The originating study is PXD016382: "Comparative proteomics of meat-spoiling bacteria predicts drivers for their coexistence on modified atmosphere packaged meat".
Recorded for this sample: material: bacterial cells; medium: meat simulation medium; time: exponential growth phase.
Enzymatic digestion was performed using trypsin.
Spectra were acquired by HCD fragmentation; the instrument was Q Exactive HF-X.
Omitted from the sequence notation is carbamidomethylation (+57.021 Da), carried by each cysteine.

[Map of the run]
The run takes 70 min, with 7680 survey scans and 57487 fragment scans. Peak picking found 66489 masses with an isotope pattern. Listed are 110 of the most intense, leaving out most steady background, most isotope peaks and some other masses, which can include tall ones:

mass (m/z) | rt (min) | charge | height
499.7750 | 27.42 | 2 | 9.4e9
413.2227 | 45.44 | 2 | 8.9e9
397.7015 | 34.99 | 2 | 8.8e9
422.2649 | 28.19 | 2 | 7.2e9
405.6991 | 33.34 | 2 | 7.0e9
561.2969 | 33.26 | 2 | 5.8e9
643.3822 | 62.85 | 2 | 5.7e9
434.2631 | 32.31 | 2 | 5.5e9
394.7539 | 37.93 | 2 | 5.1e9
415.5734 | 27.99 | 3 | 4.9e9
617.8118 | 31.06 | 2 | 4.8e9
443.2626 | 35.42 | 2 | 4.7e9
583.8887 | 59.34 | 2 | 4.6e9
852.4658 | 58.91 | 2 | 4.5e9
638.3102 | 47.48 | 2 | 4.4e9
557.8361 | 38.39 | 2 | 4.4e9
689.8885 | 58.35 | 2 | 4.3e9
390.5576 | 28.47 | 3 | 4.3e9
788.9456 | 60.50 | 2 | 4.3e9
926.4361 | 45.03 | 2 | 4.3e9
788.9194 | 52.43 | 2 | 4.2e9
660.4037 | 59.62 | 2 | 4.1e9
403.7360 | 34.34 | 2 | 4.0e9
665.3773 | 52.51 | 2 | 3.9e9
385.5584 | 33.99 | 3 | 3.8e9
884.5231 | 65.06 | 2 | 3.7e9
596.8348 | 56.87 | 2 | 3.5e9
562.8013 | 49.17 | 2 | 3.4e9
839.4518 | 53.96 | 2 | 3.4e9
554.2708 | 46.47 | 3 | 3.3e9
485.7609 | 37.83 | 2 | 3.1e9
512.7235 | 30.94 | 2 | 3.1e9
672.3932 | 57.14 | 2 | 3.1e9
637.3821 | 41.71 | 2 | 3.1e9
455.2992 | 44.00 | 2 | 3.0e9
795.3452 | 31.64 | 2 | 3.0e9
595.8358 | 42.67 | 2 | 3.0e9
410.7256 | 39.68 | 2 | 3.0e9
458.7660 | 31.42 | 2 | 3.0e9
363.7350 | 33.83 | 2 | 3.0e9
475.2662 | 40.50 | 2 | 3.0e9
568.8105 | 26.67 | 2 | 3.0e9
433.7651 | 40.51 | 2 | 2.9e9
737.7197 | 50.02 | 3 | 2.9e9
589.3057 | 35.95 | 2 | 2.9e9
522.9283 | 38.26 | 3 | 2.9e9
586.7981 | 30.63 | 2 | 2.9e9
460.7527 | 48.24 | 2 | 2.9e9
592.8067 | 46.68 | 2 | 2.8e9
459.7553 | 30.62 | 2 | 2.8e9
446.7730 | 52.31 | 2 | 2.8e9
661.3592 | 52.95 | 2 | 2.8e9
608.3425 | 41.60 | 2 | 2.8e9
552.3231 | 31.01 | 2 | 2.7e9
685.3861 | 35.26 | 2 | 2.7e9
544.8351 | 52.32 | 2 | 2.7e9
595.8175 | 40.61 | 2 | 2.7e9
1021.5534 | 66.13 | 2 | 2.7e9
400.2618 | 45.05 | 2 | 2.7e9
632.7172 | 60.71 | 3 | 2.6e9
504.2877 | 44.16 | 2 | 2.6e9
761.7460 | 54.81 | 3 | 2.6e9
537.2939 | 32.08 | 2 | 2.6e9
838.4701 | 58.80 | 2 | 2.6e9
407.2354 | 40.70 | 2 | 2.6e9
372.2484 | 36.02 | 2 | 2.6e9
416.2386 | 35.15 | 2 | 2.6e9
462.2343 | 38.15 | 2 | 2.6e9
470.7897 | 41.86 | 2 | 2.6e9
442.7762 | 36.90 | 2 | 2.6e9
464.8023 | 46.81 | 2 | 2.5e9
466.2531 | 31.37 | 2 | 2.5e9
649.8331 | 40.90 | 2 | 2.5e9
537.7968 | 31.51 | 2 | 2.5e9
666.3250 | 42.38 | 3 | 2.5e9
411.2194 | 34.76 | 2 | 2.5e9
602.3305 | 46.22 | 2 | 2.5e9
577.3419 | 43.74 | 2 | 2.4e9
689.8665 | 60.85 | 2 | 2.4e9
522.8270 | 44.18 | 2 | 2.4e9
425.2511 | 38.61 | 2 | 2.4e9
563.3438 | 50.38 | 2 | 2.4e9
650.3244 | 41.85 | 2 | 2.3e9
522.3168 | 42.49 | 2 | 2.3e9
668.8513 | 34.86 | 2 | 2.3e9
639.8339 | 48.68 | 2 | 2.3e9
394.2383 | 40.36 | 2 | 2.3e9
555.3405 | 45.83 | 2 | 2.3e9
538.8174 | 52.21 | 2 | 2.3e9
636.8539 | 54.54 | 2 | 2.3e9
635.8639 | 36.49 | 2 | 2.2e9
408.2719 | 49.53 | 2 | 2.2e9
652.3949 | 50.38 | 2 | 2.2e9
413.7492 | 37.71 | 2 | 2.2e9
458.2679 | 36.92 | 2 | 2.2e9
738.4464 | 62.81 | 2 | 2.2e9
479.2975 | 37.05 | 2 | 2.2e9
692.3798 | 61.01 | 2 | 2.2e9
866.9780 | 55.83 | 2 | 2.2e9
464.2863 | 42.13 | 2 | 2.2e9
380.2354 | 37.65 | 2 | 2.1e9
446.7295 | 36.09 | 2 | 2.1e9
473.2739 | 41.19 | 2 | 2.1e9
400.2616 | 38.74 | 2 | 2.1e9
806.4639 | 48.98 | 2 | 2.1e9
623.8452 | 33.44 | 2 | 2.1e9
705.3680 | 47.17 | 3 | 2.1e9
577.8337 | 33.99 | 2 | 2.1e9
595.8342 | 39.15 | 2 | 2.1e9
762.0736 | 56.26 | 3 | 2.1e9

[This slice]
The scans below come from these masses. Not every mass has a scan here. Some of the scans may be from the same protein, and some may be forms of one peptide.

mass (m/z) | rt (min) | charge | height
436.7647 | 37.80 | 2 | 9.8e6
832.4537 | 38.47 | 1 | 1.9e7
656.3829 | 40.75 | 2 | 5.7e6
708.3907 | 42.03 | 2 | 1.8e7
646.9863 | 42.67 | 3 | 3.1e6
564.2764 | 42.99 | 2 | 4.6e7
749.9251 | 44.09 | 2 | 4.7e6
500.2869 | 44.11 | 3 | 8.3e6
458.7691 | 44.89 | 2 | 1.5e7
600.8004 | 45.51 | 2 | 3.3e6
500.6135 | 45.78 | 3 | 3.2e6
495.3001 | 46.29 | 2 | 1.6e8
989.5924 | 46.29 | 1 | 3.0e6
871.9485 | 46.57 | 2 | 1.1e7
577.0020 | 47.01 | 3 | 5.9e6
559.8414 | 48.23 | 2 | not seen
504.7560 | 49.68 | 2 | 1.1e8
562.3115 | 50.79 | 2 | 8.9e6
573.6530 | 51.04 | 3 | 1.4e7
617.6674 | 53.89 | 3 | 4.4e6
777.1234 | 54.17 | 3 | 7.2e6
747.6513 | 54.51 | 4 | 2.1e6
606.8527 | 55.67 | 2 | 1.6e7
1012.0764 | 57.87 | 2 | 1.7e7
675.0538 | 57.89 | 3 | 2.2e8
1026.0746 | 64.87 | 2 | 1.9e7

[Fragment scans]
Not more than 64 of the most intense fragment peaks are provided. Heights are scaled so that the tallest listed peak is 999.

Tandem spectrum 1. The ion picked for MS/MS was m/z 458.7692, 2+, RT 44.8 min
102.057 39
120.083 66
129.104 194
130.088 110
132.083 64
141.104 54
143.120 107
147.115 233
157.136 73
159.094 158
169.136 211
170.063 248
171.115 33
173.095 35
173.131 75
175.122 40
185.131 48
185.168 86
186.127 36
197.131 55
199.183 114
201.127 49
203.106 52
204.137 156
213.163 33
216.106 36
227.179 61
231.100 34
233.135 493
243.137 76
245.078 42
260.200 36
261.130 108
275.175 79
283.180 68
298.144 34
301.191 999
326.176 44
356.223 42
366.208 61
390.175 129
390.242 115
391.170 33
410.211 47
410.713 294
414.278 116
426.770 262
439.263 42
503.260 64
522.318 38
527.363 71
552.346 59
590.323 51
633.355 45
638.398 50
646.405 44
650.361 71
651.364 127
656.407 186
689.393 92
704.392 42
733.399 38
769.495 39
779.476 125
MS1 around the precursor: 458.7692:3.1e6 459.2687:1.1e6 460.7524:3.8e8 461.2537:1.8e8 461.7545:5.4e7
Potential peptides:
* M(ox)IELLPGK (0.99)
From: Peroxiredoxin (CNY62_01200, A0A1D2LUM2)
Annotated peaks: {"147.115": "y(1)", "204.137": "y(2)", "301.191": "y(3)", "414.278": "y(4)", "527.363": "y(5)", "656.407": "y(6)", "769.495": "y(7)", "261.130": "b(2)", "390.175": "b(3)", "503.260": "b(4)", "129.104": "y(1)-H2O", "130.088": "y(1)-NH3", "186.127": "y(2)-H2O", "283.180": "y(3)-H2O", "638.398": "y(6)-H2O", "197.131": "b(2)-CH4SO", "326.176": "b(3)-CH4SO", "439.263": "b(4)-CH4SO", "552.346": "b(5)-CH4SO", "233.135": "a(2)", "426.770": "precursor-CH4SO^2", "199.183": "internal LL-CO", "227.179": "internal LL", "243.137": "internal IE", "356.223": "internal IEL", "102.057": "imm E"}

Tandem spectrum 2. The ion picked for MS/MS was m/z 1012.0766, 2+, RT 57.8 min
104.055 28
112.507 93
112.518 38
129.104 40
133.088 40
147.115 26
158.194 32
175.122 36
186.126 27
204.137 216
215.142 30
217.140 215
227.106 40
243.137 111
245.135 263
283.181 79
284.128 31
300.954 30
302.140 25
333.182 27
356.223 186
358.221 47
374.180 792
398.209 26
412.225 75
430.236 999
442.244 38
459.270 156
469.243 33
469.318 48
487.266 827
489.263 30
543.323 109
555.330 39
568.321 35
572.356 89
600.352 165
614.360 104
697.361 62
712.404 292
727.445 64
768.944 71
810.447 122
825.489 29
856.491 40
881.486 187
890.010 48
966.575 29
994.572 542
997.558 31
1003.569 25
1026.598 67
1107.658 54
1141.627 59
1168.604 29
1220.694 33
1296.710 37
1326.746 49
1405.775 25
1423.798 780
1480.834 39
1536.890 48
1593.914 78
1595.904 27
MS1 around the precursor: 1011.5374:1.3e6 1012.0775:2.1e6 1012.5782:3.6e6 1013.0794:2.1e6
Potential peptides:
* MIELLPGKDGLEIALPEGK (0.99)
From: Peroxiredoxin (CNY62_01200, A0A1D2LUM2)
Annotated peaks: {"147.115": "y(1)", "204.137": "y(2)", "333.182": "y(3)", "430.236": "y(4)", "543.323": "y(5)", "614.360": "y(6)", "727.445": "y(7)", "856.491": "y(8)", "1026.598": "y(10)", "1141.627": "y(11)", "1326.746": "y(13)", "1423.798": "y(14)", "712.404": "y(14)^2", "1536.890": "y(15)", "768.944": "y(15)^2", "825.489": "y(16)^2", "890.010": "y(17)^2", "245.135": "b(2)", "374.180": "b(3)", "487.266": "b(4)", "600.352": "b(5)", "997.558": "b(9)", "1296.710": "b(12)", "1480.834": "b(14)", "1593.914": "b(15)", "129.104": "y(1)-H2O", "186.126": "y(2)-H2O", "412.225": "y(4)-H2O", "217.140": "a(2)", "459.270": "a(4)", "572.356": "a(5)", "1003.569": "precursor-NH3^2", "215.142": "internal IE-CO", "227.106": "internal PE", "243.137": "internal IE", "283.181": "internal PGK", "284.128": "internal PEG", "356.223": "internal IEL", "398.209": "internal PGKD", "568.321": "internal PGKDGL", "104.055": "imm M"}

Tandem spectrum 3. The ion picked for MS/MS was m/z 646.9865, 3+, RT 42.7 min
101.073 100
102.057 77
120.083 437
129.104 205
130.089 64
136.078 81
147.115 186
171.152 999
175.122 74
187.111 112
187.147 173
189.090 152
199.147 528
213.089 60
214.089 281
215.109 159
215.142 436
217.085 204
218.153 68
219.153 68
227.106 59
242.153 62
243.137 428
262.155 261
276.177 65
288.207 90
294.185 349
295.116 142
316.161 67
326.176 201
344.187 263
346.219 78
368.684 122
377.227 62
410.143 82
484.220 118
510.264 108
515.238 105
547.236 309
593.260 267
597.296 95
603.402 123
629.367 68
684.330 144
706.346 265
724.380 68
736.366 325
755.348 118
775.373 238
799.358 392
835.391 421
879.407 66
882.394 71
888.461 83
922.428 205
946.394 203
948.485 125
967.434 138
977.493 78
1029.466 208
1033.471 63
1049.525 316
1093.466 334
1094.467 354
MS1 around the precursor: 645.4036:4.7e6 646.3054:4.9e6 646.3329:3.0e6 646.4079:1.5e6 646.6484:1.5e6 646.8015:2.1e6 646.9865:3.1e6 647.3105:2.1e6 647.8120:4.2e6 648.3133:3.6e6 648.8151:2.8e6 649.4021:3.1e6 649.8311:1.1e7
Potential peptides: no reliable match

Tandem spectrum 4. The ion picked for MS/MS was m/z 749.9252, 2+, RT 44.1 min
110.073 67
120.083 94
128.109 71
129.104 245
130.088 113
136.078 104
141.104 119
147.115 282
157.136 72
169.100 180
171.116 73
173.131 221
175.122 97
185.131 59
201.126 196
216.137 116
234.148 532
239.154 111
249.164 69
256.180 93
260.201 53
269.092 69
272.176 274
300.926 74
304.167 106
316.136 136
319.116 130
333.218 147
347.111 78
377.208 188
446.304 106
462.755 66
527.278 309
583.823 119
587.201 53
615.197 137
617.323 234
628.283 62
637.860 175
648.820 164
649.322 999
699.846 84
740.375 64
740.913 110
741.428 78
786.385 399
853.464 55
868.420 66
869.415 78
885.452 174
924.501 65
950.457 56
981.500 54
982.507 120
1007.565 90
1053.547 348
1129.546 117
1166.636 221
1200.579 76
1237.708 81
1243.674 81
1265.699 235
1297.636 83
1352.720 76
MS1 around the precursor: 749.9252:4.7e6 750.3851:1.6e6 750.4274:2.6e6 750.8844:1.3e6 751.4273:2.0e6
Potential peptides:
* VRPNGESLAELVSK (0.99)
From: Putative N-acetylmannosamine-6-phosphate 2-epimerase (nanE, A0A1D2KAI5)
Annotated peaks: {"147.115": "y(1)", "234.148": "y(2)", "333.218": "y(3)", "446.304": "y(4)", "1243.674": "y(12)", "256.180": "b(2)", "740.375": "b(7)", "853.464": "b(8)", "924.501": "b(9)", "462.755": "b(9)^2", "1053.547": "b(10)", "527.278": "b(10)^2", "1166.636": "b(11)", "583.823": "b(11)^2", "1265.699": "b(12)", "129.104": "y(1)-H2O", "130.088": "y(1)-NH3", "216.137": "y(2)-H2O", "239.154": "b(2)-NH3", "1237.708": "a(12)", "740.913": "precursor-H2O^2"}

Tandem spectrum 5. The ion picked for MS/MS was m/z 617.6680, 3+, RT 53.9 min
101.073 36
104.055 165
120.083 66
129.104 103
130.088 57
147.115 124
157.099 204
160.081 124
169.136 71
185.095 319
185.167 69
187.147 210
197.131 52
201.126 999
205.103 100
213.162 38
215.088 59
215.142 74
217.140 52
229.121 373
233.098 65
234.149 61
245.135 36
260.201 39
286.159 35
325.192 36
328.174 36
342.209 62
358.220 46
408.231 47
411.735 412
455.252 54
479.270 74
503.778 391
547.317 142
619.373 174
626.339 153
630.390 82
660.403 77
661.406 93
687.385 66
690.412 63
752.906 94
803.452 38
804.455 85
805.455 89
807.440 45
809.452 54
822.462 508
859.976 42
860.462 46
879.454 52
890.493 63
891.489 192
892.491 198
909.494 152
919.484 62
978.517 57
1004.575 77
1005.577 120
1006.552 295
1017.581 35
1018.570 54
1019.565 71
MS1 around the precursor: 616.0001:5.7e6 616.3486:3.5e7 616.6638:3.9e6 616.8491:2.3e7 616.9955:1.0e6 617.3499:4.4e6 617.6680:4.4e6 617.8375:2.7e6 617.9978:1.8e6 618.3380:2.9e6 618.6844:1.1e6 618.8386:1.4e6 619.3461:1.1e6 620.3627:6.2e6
Potential peptides:
* MTLMDQLQMKPLSVSK at M+1 (0.90)
From: Thioesterase (CNY62_08680, A0A291C1C5)
Annotated peaks: {"147.115": "y(1)", "234.149": "y(2)", "630.390": "y(6)", "1017.581": "y(9)", "687.385": "y(12)^2", "752.906": "y(13)^2", "809.452": "y(14)^2", "859.976": "y(15)^2", "233.098": "b(2)", "129.104": "y(1)-H2O", "130.088": "y(1)-NH3", "215.088": "b(2)-H2O", "328.174": "b(3)-H2O", "205.103": "a(2)", "101.073": "imm Q", "104.055": "imm M"}

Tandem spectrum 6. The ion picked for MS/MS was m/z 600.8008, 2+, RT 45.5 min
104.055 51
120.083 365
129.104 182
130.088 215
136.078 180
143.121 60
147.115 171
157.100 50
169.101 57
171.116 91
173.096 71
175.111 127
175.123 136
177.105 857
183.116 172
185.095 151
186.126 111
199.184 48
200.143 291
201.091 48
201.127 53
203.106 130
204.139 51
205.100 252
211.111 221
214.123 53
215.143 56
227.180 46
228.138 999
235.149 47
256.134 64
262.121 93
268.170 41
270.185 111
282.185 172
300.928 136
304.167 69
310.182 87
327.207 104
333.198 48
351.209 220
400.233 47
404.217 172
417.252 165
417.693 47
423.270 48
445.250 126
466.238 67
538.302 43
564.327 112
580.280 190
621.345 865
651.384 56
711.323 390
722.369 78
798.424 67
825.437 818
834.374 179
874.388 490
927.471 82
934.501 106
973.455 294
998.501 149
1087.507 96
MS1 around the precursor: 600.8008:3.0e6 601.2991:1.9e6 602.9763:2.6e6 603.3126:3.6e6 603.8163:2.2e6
Potential peptides:
* LNVYMNDGFK (0.98)
From: Cell division protein DivIB (divIB, A0A1D2KPT4)
Annotated peaks: {"147.115": "y(1)", "351.209": "y(3)", "466.238": "y(4)", "580.280": "y(5)", "711.323": "y(6)", "874.388": "y(7)", "973.455": "y(8)", "1087.507": "y(9)", "228.138": "b(2)", "327.207": "b(3)", "129.104": "y(1)-H2O", "130.088": "y(1)-NH3", "333.198": "y(3)-H2O", "211.111": "b(2)-NH3", "310.182": "b(3)-NH3", "200.143": "a(2)", "104.055": "imm M", "120.083": "imm F", "136.078": "imm Y"}

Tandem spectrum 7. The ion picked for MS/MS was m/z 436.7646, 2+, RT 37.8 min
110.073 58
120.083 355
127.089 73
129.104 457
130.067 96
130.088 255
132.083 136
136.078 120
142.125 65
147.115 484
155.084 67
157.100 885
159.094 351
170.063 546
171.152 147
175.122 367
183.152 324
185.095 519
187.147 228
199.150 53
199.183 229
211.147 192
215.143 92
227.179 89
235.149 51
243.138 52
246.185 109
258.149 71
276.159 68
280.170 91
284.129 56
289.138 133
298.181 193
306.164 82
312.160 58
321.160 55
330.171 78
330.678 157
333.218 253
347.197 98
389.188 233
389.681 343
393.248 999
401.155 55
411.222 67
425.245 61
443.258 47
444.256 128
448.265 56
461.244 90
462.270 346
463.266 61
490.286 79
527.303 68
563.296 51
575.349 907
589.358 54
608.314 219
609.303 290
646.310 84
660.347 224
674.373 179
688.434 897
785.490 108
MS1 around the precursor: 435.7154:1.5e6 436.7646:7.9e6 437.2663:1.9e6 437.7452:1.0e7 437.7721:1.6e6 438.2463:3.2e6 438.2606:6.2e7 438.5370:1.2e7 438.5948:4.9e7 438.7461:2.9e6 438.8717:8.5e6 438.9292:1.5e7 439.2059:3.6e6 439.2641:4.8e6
Potential peptides:
* SPLIESVK (0.99)
From: Cell division protein DivIB (divIB, A0A1D2KPT4)
Annotated peaks: {"147.115": "y(1)", "246.185": "y(2)", "333.218": "y(3)", "575.349": "y(5)", "688.434": "y(6)", "785.490": "y(7)", "393.248": "y(7)^2", "185.095": "b(2)", "298.181": "b(3)", "129.104": "y(1)-H2O", "130.088": "y(1)-NH3", "444.256": "y(4)-H2O", "280.170": "b(3)-H2O", "157.100": "a(2)", "183.152": "internal PL-CO", "199.183": "internal LI-CO", "211.147": "internal PL", "215.143": "internal IE-CO", "227.179": "internal LI", "243.138": "internal IE", "312.160": "internal IES-H2O", "330.171": "internal IES", "443.258": "internal LIES"}

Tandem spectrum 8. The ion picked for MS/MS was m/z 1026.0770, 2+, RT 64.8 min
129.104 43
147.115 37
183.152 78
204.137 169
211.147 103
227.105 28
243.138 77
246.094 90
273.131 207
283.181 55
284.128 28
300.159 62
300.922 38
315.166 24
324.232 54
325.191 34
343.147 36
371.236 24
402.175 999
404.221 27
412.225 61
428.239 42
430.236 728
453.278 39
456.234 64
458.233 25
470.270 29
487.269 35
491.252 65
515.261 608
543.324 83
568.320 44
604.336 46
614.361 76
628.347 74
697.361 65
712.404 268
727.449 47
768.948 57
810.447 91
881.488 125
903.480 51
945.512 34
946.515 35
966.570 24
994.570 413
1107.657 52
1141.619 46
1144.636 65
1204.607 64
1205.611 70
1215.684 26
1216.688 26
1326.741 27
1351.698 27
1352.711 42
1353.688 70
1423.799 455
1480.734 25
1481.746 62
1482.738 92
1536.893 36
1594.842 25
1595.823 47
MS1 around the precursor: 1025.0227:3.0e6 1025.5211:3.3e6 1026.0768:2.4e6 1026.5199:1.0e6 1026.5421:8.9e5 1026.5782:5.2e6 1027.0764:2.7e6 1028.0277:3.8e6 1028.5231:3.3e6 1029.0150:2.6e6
Against scan 2, this peptide measures about 28.00 Da heavier. The peaks in common include scan 2's y(6), y(7), y(11), y(13), y(14), y(14)^2, y(15) and y(15)^2. Shifted by that mass: scan 2's b(2) to 273.131, b(3) to 402.175, b(4) to 515.261, b(5) to 628.347.
Potential peptides:
* (fo)-MIELLPGKDGLEIALPEGK (0.90)
From: Peroxiredoxin (CNY62_01200, A0A1D2LUM2)
Annotated peaks: {"147.115": "y(1)", "204.137": "y(2)", "430.236": "y(4)", "543.324": "y(5)", "614.361": "y(6)", "727.449": "y(7)", "1141.619": "y(11)", "1326.741": "y(13)", "1423.799": "y(14)", "712.404": "y(14)^2", "1536.893": "y(15)", "768.948": "y(15)^2", "273.131": "b(2)", "402.175": "b(3)", "515.261": "b(4)", "628.347": "b(5)", "129.104": "y(1)-H2O", "412.225": "y(4)-H2O", "487.269": "a(4)", "183.152": "internal LP-CO", "211.147": "internal LP", "227.105": "internal PE", "243.138": "internal IE", "283.181": "internal PGK", "284.128": "internal PEG", "300.159": "internal GLE", "324.232": "internal LLP", "453.278": "internal ELLP", "568.320": "internal PGKDGL"}

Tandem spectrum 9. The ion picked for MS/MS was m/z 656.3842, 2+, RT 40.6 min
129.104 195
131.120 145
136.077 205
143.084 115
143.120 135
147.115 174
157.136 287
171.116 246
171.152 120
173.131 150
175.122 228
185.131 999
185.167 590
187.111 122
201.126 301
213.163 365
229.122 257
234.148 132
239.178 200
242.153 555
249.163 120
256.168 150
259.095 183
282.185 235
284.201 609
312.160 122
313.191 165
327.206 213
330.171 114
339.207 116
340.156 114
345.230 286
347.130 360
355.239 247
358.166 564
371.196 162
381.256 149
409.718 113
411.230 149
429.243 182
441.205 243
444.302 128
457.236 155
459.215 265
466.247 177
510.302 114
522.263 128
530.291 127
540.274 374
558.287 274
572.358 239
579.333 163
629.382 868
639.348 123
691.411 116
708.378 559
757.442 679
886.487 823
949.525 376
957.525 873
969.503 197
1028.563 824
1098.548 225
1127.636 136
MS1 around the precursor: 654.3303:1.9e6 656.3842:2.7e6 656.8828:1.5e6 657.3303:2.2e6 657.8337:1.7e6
Potential peptides:
* LAVAAEQGGAVGIR (0.99)
From: Putative N-acetylmannosamine-6-phosphate 2-epimerase (nanE, A0A1D2KAI5)
Annotated peaks: {"175.122": "y(1)", "345.230": "y(3)", "444.302": "y(4)", "572.358": "y(6)", "629.382": "y(7)", "757.442": "y(8)", "886.487": "y(9)", "957.525": "y(10)", "1028.563": "y(11)", "1127.636": "y(12)", "185.131": "b(2)", "284.201": "b(3)", "355.239": "b(4)", "949.525": "b(11)-H2O", "157.136": "a(2)", "143.084": "internal AA", "143.120": "internal AV-CO", "171.116": "internal AV", "242.153": "internal AVA", "313.191": "internal AVAA", "371.196": "internal VAAE"}

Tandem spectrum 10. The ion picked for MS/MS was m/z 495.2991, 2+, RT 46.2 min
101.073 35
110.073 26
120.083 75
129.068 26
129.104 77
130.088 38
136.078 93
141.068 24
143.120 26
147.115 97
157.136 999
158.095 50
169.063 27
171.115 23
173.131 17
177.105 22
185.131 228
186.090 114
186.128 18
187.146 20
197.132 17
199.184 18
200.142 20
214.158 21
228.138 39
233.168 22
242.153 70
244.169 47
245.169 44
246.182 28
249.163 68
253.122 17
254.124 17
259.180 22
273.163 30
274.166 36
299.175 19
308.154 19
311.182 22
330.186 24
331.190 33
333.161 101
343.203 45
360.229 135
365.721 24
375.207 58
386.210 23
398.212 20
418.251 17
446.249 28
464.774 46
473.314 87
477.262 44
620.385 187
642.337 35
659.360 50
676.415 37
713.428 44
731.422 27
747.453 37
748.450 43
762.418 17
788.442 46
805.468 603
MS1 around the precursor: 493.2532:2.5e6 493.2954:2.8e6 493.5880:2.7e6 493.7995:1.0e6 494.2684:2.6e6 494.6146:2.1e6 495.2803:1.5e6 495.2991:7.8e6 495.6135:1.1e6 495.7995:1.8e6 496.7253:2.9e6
Potential peptides:
* AIGQFINVK (0.99)
From: Ribosome maturation factor RimP (rimP, A0A1D2L8M6)
Annotated peaks: {"147.115": "y(1)", "246.182": "y(2)", "360.229": "y(3)", "473.314": "y(4)", "620.385": "y(5)", "748.450": "y(6)", "805.468": "y(7)", "185.131": "b(2)", "242.153": "b(3)", "129.104": "y(1)-H2O", "130.088": "y(1)-NH3", "343.203": "y(3)-NH3", "731.422": "y(6)-NH3", "788.442": "y(7)-NH3", "157.136": "a(2)", "214.158": "a(3)", "143.120": "internal IG-CO", "158.095": "internal GQ-CO", "171.115": "internal IG", "186.090": "internal GQ", "200.142": "internal IN-CO", "228.138": "internal IN", "299.175": "internal IGQ", "333.161": "internal GQF", "375.207": "internal FIN", "446.249": "internal IGQF", "101.073": "imm Q", "120.083": "imm F"}

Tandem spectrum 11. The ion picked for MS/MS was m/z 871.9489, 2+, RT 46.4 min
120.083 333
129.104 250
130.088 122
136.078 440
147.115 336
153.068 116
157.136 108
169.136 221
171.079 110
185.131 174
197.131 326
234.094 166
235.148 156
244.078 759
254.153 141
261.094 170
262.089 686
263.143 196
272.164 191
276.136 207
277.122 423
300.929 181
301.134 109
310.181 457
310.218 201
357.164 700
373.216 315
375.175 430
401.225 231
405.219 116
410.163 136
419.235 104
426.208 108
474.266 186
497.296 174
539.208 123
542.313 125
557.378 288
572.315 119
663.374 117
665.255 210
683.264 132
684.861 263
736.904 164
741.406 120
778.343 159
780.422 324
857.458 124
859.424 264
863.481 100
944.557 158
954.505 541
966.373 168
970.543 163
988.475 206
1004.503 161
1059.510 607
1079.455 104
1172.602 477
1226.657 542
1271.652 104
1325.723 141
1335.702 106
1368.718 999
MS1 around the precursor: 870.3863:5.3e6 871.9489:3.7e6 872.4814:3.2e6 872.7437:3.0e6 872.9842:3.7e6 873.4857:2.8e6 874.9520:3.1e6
Potential peptides:
* CTLPVIAEGNVDTPEK (0.99)
From: Putative N-acetylmannosamine-6-phosphate 2-epimerase (nanE, A0A1D2KAI5)
Annotated peaks: {"147.115": "y(1)", "373.216": "y(3)", "474.266": "y(4)", "859.424": "y(8)", "988.475": "y(9)", "1059.510": "y(10)", "1172.602": "y(11)", "1271.652": "y(12)", "1368.718": "y(13)", "684.861": "y(13)^2", "741.406": "y(14)^2", "262.089": "b(2)", "375.175": "b(3)", "129.104": "y(1)-H2O", "130.088": "y(1)-NH3", "244.078": "b(2)-H2O", "357.164": "b(3)-H2O", "234.094": "a(2)", "169.136": "internal PV-CO", "197.131": "internal PV", "310.218": "internal LPV"}
Likely co-fragmented peptide: AISFVGSKPVGEYVYK (2+, m/z 872.48): b(2) 185.131, b(3) 272.164, y(2) 310.181, b(4) 419.235, y(4) 572.315, y(8) 954.505, y(11) 1226.657, y(12) 1325.723

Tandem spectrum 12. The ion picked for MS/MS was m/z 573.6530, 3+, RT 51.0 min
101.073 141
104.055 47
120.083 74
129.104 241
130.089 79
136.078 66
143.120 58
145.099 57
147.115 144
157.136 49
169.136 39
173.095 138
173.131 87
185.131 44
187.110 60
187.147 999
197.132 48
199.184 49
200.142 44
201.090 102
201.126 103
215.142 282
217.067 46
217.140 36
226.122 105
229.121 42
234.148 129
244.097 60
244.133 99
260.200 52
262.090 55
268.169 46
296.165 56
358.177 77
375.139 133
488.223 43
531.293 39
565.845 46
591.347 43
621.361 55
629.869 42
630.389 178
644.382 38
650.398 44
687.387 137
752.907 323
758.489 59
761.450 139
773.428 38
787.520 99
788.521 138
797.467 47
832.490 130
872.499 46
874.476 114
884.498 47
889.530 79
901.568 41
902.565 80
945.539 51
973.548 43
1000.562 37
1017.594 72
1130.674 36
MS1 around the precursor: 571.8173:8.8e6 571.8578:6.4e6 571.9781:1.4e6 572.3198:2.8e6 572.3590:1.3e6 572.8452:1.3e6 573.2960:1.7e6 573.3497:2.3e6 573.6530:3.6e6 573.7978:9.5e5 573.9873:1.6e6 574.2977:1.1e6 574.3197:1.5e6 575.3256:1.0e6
Potential peptides:
* TLMDQLQMKPLSVSK (0.99)
From: Thioesterase (CNY62_08680, A0A291C1C5)
Annotated peaks: {"147.115": "y(1)", "234.148": "y(2)", "630.389": "y(6)", "758.489": "y(7)", "889.530": "y(8)", "1017.594": "y(9)", "1130.674": "y(10)", "565.845": "y(10)^2", "629.869": "y(11)^2", "687.387": "y(12)^2", "752.907": "y(13)^2", "215.142": "b(2)", "129.104": "y(1)-H2O", "130.089": "y(1)-NH3", "872.499": "y(8)-NH3", "1000.562": "y(9)-NH3", "621.361": "y(11)-NH3^2", "197.132": "b(2)-H2O", "187.147": "a(2)", "173.131": "internal LS-CO", "187.110": "internal SV", "201.126": "internal LS", "244.097": "internal DQ", "375.139": "internal MDQ", "488.223": "internal LMDQ", "101.073": "imm Q", "104.055": "imm M"}

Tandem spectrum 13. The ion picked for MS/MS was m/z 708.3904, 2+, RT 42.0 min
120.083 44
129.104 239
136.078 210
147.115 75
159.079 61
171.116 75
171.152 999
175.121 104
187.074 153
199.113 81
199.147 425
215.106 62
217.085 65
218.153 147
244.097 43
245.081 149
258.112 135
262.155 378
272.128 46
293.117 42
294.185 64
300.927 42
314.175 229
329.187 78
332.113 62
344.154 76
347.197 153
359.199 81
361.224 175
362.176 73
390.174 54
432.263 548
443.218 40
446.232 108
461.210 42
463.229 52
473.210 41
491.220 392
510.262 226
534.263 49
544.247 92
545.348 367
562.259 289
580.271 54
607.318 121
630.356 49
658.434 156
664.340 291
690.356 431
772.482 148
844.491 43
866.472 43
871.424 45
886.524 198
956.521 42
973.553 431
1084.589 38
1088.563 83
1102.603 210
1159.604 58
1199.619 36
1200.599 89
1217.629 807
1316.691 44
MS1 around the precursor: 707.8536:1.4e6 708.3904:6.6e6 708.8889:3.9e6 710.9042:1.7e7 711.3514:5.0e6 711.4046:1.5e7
Potential peptides:
* VVDESNNLIAVSR (0.99)
From: Thioesterase (CNY62_08680, A0A291C1C5)
Annotated peaks: {"175.121": "y(1)", "262.155": "y(2)", "361.224": "y(3)", "432.263": "y(4)", "545.348": "y(5)", "658.434": "y(6)", "772.482": "y(7)", "886.524": "y(8)", "973.553": "y(9)", "1102.603": "y(10)", "1217.629": "y(11)", "1316.691": "y(12)", "199.147": "b(2)", "314.175": "b(3)", "443.218": "b(4)", "871.424": "b(8)", "956.521": "y(9)-NH3", "1084.589": "y(10)-H2O", "1199.619": "y(11)-H2O", "1200.599": "y(11)-NH3", "171.152": "a(2)", "171.116": "internal AV", "215.106": "internal VD", "217.085": "internal ES", "245.081": "internal DE", "332.113": "internal DES"}
Likely co-fragmented peptide: DAAADETLAISPDK (2+, m/z 708.86): y(1) 147.115, b(2) 187.074, b(3) 258.112, y(3) 359.199, y(4) 446.232, y(6) 630.356, y(8) 844.491, y(10) 1088.563, y(11) 1159.604

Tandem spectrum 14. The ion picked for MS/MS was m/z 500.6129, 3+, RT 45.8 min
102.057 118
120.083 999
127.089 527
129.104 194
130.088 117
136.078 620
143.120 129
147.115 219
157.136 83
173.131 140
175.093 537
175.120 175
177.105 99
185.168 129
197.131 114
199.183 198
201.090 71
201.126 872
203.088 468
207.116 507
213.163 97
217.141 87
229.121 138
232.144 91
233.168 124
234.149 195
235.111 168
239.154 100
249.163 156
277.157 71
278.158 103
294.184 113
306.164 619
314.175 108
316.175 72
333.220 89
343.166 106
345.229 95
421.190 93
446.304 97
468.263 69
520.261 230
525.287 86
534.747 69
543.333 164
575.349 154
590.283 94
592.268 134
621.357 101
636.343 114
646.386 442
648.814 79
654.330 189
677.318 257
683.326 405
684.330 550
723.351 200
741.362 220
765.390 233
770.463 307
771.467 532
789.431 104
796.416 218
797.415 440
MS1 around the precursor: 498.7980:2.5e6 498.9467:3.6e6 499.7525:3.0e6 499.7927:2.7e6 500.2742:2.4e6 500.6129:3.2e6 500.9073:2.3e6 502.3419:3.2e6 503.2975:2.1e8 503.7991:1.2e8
Against scan 4, this peptide measures about 0.98 Da heavier. The peaks in common include that scan's y(1), y(2), y(3) and y(4). Shifted by that mass: that scan's b(7) to 741.362.
Potential peptides:
* VRPN(deam)GESLAELVSK (0.95)
From: Putative N-acetylmannosamine-6-phosphate 2-epimerase (nanE, A0A1D2KAI5)
Annotated peaks: {"147.115": "y(1)", "234.149": "y(2)", "333.220": "y(3)", "446.304": "y(4)", "575.349": "y(5)", "646.386": "y(6)", "468.263": "b(4)", "525.287": "b(5)", "654.330": "b(6)", "741.362": "b(7)", "129.104": "y(1)-H2O", "130.088": "y(1)-NH3", "239.154": "b(2)-NH3", "120.083": "b(2)-NH3^2", "723.351": "b(7)-H2O", "102.057": "imm E"}

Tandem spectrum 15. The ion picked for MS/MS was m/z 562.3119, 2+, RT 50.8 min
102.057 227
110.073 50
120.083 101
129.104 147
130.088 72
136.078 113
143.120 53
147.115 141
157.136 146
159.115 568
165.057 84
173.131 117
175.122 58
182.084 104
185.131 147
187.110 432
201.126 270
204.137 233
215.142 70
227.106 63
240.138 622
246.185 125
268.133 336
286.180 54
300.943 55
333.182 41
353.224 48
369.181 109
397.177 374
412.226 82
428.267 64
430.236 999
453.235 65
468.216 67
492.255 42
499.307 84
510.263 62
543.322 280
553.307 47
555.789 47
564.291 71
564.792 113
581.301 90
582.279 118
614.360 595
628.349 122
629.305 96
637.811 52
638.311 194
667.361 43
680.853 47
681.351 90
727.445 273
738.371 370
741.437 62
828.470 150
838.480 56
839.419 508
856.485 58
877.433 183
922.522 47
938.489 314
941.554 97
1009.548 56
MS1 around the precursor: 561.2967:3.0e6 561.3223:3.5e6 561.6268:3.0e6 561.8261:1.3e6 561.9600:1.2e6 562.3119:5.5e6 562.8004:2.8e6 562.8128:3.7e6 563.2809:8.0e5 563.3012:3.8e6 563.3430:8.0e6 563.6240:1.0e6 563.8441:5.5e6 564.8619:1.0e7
Relative to scan 2, the neutral mass is about 899.53 Da lighter. The peaks in common include that scan's y(1), y(2), y(3), y(4), y(5), y(6), y(7) and y(8). Shifted by that mass: that scan's b(12) to 397.177 (b(4) here), b(14) to 581.301 (b(6) here).
Potential peptides:
* D(-h2o)GLEIALPEGK (0.85)
From: Peroxiredoxin (CNY62_01200, A0A1D2LUM2)
Annotated peaks: {"147.115": "y(1)", "204.137": "y(2)", "333.182": "y(3)", "430.236": "y(4)", "543.322": "y(5)", "614.360": "y(6)", "727.445": "y(7)", "856.485": "y(8)", "268.133": "b(3)", "397.177": "b(4)", "510.263": "b(5)", "581.301": "b(6)", "129.104": "y(1)-H2O", "130.088": "y(1)-NH3", "187.110": "y(2)-NH3", "412.226": "y(4)-H2O", "838.480": "y(8)-H2O", "492.255": "b(5)-H2O", "240.138": "a(3)", "369.181": "a(4)", "553.307": "precursor-H2O^2", "157.136": "internal IA-CO", "185.131": "internal IA", "227.106": "internal PE", "102.057": "imm E"}

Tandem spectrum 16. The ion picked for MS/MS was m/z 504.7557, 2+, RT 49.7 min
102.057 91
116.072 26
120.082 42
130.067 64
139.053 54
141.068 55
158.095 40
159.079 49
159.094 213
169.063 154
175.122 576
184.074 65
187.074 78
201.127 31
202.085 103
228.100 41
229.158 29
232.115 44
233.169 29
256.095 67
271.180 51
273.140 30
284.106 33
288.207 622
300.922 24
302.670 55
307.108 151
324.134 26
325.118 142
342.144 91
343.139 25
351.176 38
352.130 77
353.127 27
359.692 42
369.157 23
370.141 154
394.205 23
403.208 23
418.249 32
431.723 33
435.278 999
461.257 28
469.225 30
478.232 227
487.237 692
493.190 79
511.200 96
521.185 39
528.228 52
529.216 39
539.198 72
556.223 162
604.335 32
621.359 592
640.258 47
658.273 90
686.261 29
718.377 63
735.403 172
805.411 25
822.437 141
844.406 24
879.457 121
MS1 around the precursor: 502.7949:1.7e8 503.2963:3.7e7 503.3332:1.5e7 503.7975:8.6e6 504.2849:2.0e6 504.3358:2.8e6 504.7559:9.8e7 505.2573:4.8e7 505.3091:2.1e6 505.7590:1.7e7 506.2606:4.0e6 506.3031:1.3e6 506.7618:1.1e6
Potential peptides:
* EGSNWFLR (0.99)
From: Ribosome maturation factor RimP (rimP, A0A1D2L8M6)
Annotated peaks: {"175.122": "y(1)", "288.207": "y(2)", "435.278": "y(3)", "621.359": "y(4)", "735.403": "y(5)", "822.437": "y(6)", "879.457": "y(7)", "187.074": "b(2)", "158.095": "y(1)-NH3", "271.180": "y(2)-NH3", "418.249": "y(3)-NH3", "604.335": "y(4)-NH3", "302.670": "y(4)-NH3^2", "718.377": "y(5)-NH3", "359.692": "y(5)-NH3^2", "805.411": "y(6)-NH3", "403.208": "y(6)-NH3^2", "431.723": "y(7)-NH3^2", "169.063": "b(2)-H2O", "256.095": "b(3)-H2O", "370.141": "b(4)-H2O", "556.223": "b(5)-H2O", "102.057": "a(1)", "159.079": "a(2)", "184.074": "internal SN-H2O", "202.085": "internal SN", "120.082": "imm F", "159.094": "imm W"}

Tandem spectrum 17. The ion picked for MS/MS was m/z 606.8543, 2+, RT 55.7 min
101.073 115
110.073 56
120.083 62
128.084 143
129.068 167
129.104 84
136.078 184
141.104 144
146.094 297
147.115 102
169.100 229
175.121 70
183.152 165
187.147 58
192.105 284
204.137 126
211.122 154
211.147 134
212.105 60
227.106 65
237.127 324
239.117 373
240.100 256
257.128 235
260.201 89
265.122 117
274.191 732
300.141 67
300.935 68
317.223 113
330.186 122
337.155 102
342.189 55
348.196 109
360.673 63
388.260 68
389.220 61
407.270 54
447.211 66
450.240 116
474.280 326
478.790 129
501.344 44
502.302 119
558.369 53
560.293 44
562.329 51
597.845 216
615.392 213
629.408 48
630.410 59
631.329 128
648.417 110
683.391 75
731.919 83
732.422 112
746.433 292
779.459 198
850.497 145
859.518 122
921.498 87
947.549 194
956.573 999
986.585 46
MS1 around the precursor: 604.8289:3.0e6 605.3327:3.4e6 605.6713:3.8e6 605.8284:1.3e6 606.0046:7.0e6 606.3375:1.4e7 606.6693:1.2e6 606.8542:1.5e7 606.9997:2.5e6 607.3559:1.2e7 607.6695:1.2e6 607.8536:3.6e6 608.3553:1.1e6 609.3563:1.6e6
Potential peptides:
* QQPLMLLDVR (0.99)
From: Putative rhodanese-related sulfurtransferase (BTBSAS_180001, A0A2X0QGC3)
Annotated peaks: {"175.121": "y(1)", "274.191": "y(2)", "389.220": "y(3)", "502.302": "y(4)", "615.392": "y(5)", "746.433": "y(6)", "859.518": "y(7)", "956.573": "y(8)", "478.790": "y(8)^2", "257.128": "b(2)", "239.117": "b(2)-H2O", "240.100": "b(2)-NH3", "337.155": "b(3)-NH3", "450.240": "b(4)-NH3", "921.498": "b(8)-H2O", "101.073": "a(1)", "597.845": "precursor-H2O^2", "183.152": "internal PL-CO", "211.147": "internal PL", "342.189": "internal PLM", "683.391": "internal PLMLLD"}

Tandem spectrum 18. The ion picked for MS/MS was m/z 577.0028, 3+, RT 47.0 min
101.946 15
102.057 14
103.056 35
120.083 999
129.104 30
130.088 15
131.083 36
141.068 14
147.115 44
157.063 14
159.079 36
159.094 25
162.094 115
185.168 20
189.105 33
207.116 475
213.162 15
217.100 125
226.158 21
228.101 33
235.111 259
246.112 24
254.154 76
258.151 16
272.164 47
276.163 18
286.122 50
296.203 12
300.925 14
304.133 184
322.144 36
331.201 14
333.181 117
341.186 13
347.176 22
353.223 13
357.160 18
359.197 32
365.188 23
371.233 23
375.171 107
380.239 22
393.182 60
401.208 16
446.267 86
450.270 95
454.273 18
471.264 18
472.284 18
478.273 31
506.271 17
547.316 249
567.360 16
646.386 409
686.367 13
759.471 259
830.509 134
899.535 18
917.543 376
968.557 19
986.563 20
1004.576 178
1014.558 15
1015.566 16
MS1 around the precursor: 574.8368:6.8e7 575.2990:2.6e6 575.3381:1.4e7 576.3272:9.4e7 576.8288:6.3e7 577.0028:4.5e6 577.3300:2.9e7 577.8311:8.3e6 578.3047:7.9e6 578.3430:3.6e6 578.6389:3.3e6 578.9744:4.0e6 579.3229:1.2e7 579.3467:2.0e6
Potential peptides: unassigned

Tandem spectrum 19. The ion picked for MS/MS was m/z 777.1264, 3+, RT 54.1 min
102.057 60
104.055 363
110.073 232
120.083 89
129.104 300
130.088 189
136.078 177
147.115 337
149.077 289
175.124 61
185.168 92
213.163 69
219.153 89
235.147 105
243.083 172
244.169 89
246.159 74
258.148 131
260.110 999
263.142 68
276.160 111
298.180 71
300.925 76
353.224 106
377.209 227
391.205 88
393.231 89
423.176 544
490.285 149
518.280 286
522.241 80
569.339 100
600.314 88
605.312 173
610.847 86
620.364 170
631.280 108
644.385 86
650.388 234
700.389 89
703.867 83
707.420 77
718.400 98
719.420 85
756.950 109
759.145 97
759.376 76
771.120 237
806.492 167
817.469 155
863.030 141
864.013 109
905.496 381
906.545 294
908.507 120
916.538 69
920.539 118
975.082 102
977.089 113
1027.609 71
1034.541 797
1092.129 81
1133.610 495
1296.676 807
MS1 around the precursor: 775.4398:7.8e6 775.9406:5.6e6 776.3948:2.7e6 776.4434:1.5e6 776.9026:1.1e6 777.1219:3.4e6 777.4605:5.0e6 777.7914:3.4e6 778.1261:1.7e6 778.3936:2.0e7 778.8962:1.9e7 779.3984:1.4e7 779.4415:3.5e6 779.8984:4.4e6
Potential peptides:
* (pyro)-QLGVHSIVVGSAITRPQLITEK (0.90)
From: Putative N-acetylmannosamine-6-phosphate 2-epimerase (nanE, A0A1D2KAI5)
Annotated peaks: {"147.115": "y(1)", "276.160": "y(2)", "377.209": "y(3)", "707.420": "y(13)^2", "756.950": "y(14)^2", "806.492": "y(15)^2", "863.030": "y(16)^2", "906.545": "y(17)^2", "975.082": "y(18)^2", "518.280": "b(5)", "605.312": "b(6)", "718.400": "b(7)", "817.469": "b(8)", "916.538": "b(9)", "920.539": "b(18)^2", "977.089": "b(19)^2", "1027.609": "b(20)^2", "1092.129": "b(21)^2", "129.104": "y(1)-H2O", "130.088": "y(1)-NH3", "258.148": "y(2)-H2O", "700.389": "b(7)-H2O", "490.285": "a(5)", "771.120": "precursor-H2O^3", "102.057": "imm E", "110.073": "imm H"}

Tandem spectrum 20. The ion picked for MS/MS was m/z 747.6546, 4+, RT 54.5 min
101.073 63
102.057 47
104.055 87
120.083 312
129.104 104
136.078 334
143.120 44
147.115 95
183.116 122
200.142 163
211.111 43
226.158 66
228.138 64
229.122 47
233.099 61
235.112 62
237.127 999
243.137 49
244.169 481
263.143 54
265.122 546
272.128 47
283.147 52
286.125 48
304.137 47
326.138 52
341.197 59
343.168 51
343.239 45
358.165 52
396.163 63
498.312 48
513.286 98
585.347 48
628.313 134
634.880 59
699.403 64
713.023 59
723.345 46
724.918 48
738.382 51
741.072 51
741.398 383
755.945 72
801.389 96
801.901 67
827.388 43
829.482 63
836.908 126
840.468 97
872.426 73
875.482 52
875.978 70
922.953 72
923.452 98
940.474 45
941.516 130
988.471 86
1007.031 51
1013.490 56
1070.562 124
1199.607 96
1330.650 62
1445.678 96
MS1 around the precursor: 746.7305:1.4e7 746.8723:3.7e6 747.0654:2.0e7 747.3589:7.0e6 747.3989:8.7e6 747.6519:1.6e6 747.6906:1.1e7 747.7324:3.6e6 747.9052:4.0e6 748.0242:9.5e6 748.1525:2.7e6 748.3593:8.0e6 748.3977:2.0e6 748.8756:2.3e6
Potential peptides:
* LDELDPIEQNYFLEVSSPGAERPLKK (0.90)
From: Ribosome maturation factor RimP (rimP, A0A1D2L8M6)
Annotated peaks: {"147.115": "y(1)", "498.312": "y(9)^2", "585.347": "y(11)^2", "634.880": "y(12)^2", "699.403": "y(13)^2", "755.945": "y(14)^2", "829.482": "y(15)^2", "229.122": "b(2)", "358.165": "b(3)", "129.104": "y(1)-H2O", "211.111": "b(2)-H2O", "101.073": "imm Q", "102.057": "imm E", "120.083": "imm F", "136.078": "imm Y"}
Likely co-fragmented peptide: TYMTAAGVDMEETVLDTAGHK (3+, m/z 747.36): b(2) 265.122, y(3) 341.197, b(3) 396.163, y(5) 513.286, y(6) 628.313, y(7) 741.398, y(8) 840.468, y(9) 941.516, y(10) 1070.562, y(11) 1199.607, y(12) 1330.650, y(13) 1445.678

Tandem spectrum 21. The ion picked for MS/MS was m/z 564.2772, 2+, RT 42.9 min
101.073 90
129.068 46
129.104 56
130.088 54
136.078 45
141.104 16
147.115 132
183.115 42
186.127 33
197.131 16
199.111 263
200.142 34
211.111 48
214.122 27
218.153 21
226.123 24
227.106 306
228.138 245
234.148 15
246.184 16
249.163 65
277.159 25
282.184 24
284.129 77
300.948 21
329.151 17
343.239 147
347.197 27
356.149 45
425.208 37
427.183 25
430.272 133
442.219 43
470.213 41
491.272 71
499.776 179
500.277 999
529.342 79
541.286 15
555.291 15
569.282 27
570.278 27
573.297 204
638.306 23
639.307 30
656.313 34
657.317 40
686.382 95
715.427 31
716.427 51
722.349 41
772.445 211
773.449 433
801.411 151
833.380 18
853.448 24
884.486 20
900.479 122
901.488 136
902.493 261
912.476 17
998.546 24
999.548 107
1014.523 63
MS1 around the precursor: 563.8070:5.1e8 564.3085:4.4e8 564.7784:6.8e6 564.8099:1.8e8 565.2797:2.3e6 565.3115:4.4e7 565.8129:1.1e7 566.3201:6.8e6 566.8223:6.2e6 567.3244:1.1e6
Potential peptides:
* LYEPFEDSK (0.90)
From: Ribosome maturation factor RimP (rimP, A0A1D2L8M6)
Annotated peaks: {"147.115": "y(1)", "234.148": "y(2)", "722.349": "y(6)", "277.159": "b(2)", "130.088": "y(1)-NH3", "833.380": "y(7)-H2O", "249.163": "a(2)", "136.078": "imm Y"}

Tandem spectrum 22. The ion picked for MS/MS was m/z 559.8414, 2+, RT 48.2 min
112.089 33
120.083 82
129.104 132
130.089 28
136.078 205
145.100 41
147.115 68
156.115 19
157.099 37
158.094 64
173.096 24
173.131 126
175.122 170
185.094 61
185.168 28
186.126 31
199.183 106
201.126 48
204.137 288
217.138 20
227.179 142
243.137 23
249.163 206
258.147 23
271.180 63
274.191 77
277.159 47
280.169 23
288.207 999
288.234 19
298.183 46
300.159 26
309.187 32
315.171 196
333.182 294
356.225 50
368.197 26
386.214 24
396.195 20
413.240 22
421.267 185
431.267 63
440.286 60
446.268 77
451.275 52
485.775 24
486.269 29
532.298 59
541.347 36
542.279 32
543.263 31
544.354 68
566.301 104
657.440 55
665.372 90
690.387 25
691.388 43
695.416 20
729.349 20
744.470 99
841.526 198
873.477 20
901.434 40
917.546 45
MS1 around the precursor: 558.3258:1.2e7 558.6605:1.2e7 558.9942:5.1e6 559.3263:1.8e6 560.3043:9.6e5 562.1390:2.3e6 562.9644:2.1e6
Potential peptides:
* IYPSIIGQVK at M+1 (0.99)
From: Cell division protein DivIB (divIB, A0A1D2KPT4)
Annotated peaks: {"147.115": "y(1)", "431.267": "y(4)", "544.354": "y(5)", "657.440": "y(6)", "744.470": "y(7)", "841.526": "y(8)", "421.267": "y(8)^2", "277.159": "b(2)", "129.104": "y(1)-H2O", "130.089": "y(1)-NH3", "249.163": "a(2)", "136.078": "imm Y"}

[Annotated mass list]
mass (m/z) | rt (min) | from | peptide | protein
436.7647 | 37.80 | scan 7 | SPLIESVK | divIB
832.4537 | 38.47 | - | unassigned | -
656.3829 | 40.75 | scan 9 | LAVAAEQGGAVGIR | nanE
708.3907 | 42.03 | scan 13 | VVDESNNLIAVSR | Thioesterase (A0A291C1C5)
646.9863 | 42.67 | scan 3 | unassigned | -
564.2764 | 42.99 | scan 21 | LYEPFEDSK | rimP
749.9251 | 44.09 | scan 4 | VRPNGESLAELVSK | nanE
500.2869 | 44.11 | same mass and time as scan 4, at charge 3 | VRPNGESLAELVSK | nanE
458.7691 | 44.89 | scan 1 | M(ox)IELLPGK | Peroxiredoxin (A0A1D2LUM2)
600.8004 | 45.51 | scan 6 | LNVYMNDGFK | divIB
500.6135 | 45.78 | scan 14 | VRPN(deam)GESLAELVSK | nanE
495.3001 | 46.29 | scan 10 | AIGQFINVK | rimP
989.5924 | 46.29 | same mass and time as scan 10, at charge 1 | AIGQFINVK | rimP
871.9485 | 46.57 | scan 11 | CTLPVIAEGNVDTPEK | nanE
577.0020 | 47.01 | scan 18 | unassigned | -
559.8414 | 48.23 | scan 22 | IYPSIIGQVK at M+1 | divIB
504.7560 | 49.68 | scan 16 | EGSNWFLR | rimP
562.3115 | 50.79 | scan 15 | D(-h2o)GLEIALPEGK | Peroxiredoxin (A0A1D2LUM2)
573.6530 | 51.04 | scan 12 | TLMDQLQMKPLSVSK | Thioesterase (A0A291C1C5)
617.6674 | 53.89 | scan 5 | MTLMDQLQMKPLSVSK at M+1 | Thioesterase (A0A291C1C5)
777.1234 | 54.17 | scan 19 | (pyro)-QLGVHSIVVGSAITRPQLITEK | nanE
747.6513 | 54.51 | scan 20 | LDELDPIEQNYFLEVSSPGAERPLKK | rimP
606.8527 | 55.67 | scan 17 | QQPLMLLDVR | Putative rhodanese-related sulfurtransferase (A0A2X0QGC3)
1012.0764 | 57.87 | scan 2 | MIELLPGKDGLEIALPEGK | Peroxiredoxin (A0A1D2LUM2)
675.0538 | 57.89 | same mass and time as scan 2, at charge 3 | MIELLPGKDGLEIALPEGK | Peroxiredoxin (A0A1D2LUM2)
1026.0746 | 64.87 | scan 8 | (fo)-MIELLPGKDGLEIALPEGK | Peroxiredoxin (A0A1D2LUM2)

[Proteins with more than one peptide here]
- Scans 1, 2, 8 and 15: 3 peptides of Peroxiredoxin (CNY62_01200, A0A1D2LUM2). These scans cover residues 1-19 of its 127 residues.
- Scans 4, 9, 11, 14 and 19: 4 peptides of Putative N-acetylmannosamine-6-phosphate 2-epimerase (nanE, A0A1D2KAI5). These scans cover residues 34-47, 106-119, 181-196 and 202-223 of its 232 residues.
- Scans 5, 12 and 13: 3 peptides of Thioesterase (CNY62_08680, A0A291C1C5). These scans cover residues 3-18 and 103-115 of its 125 residues.
- Scans 6, 7 and 22: 3 peptides of Cell division protein DivIB (divIB, A0A1D2KPT4). These scans cover residues 98-105, 201-210 and 224-233 of its 264 residues.
- Scans 10, 16, 20 and 21: 4 peptides of Ribosome maturation factor RimP (rimP, A0A1D2L8M6). These scans cover residues 31-38, 63-88 and 95-112 of its 151 residues.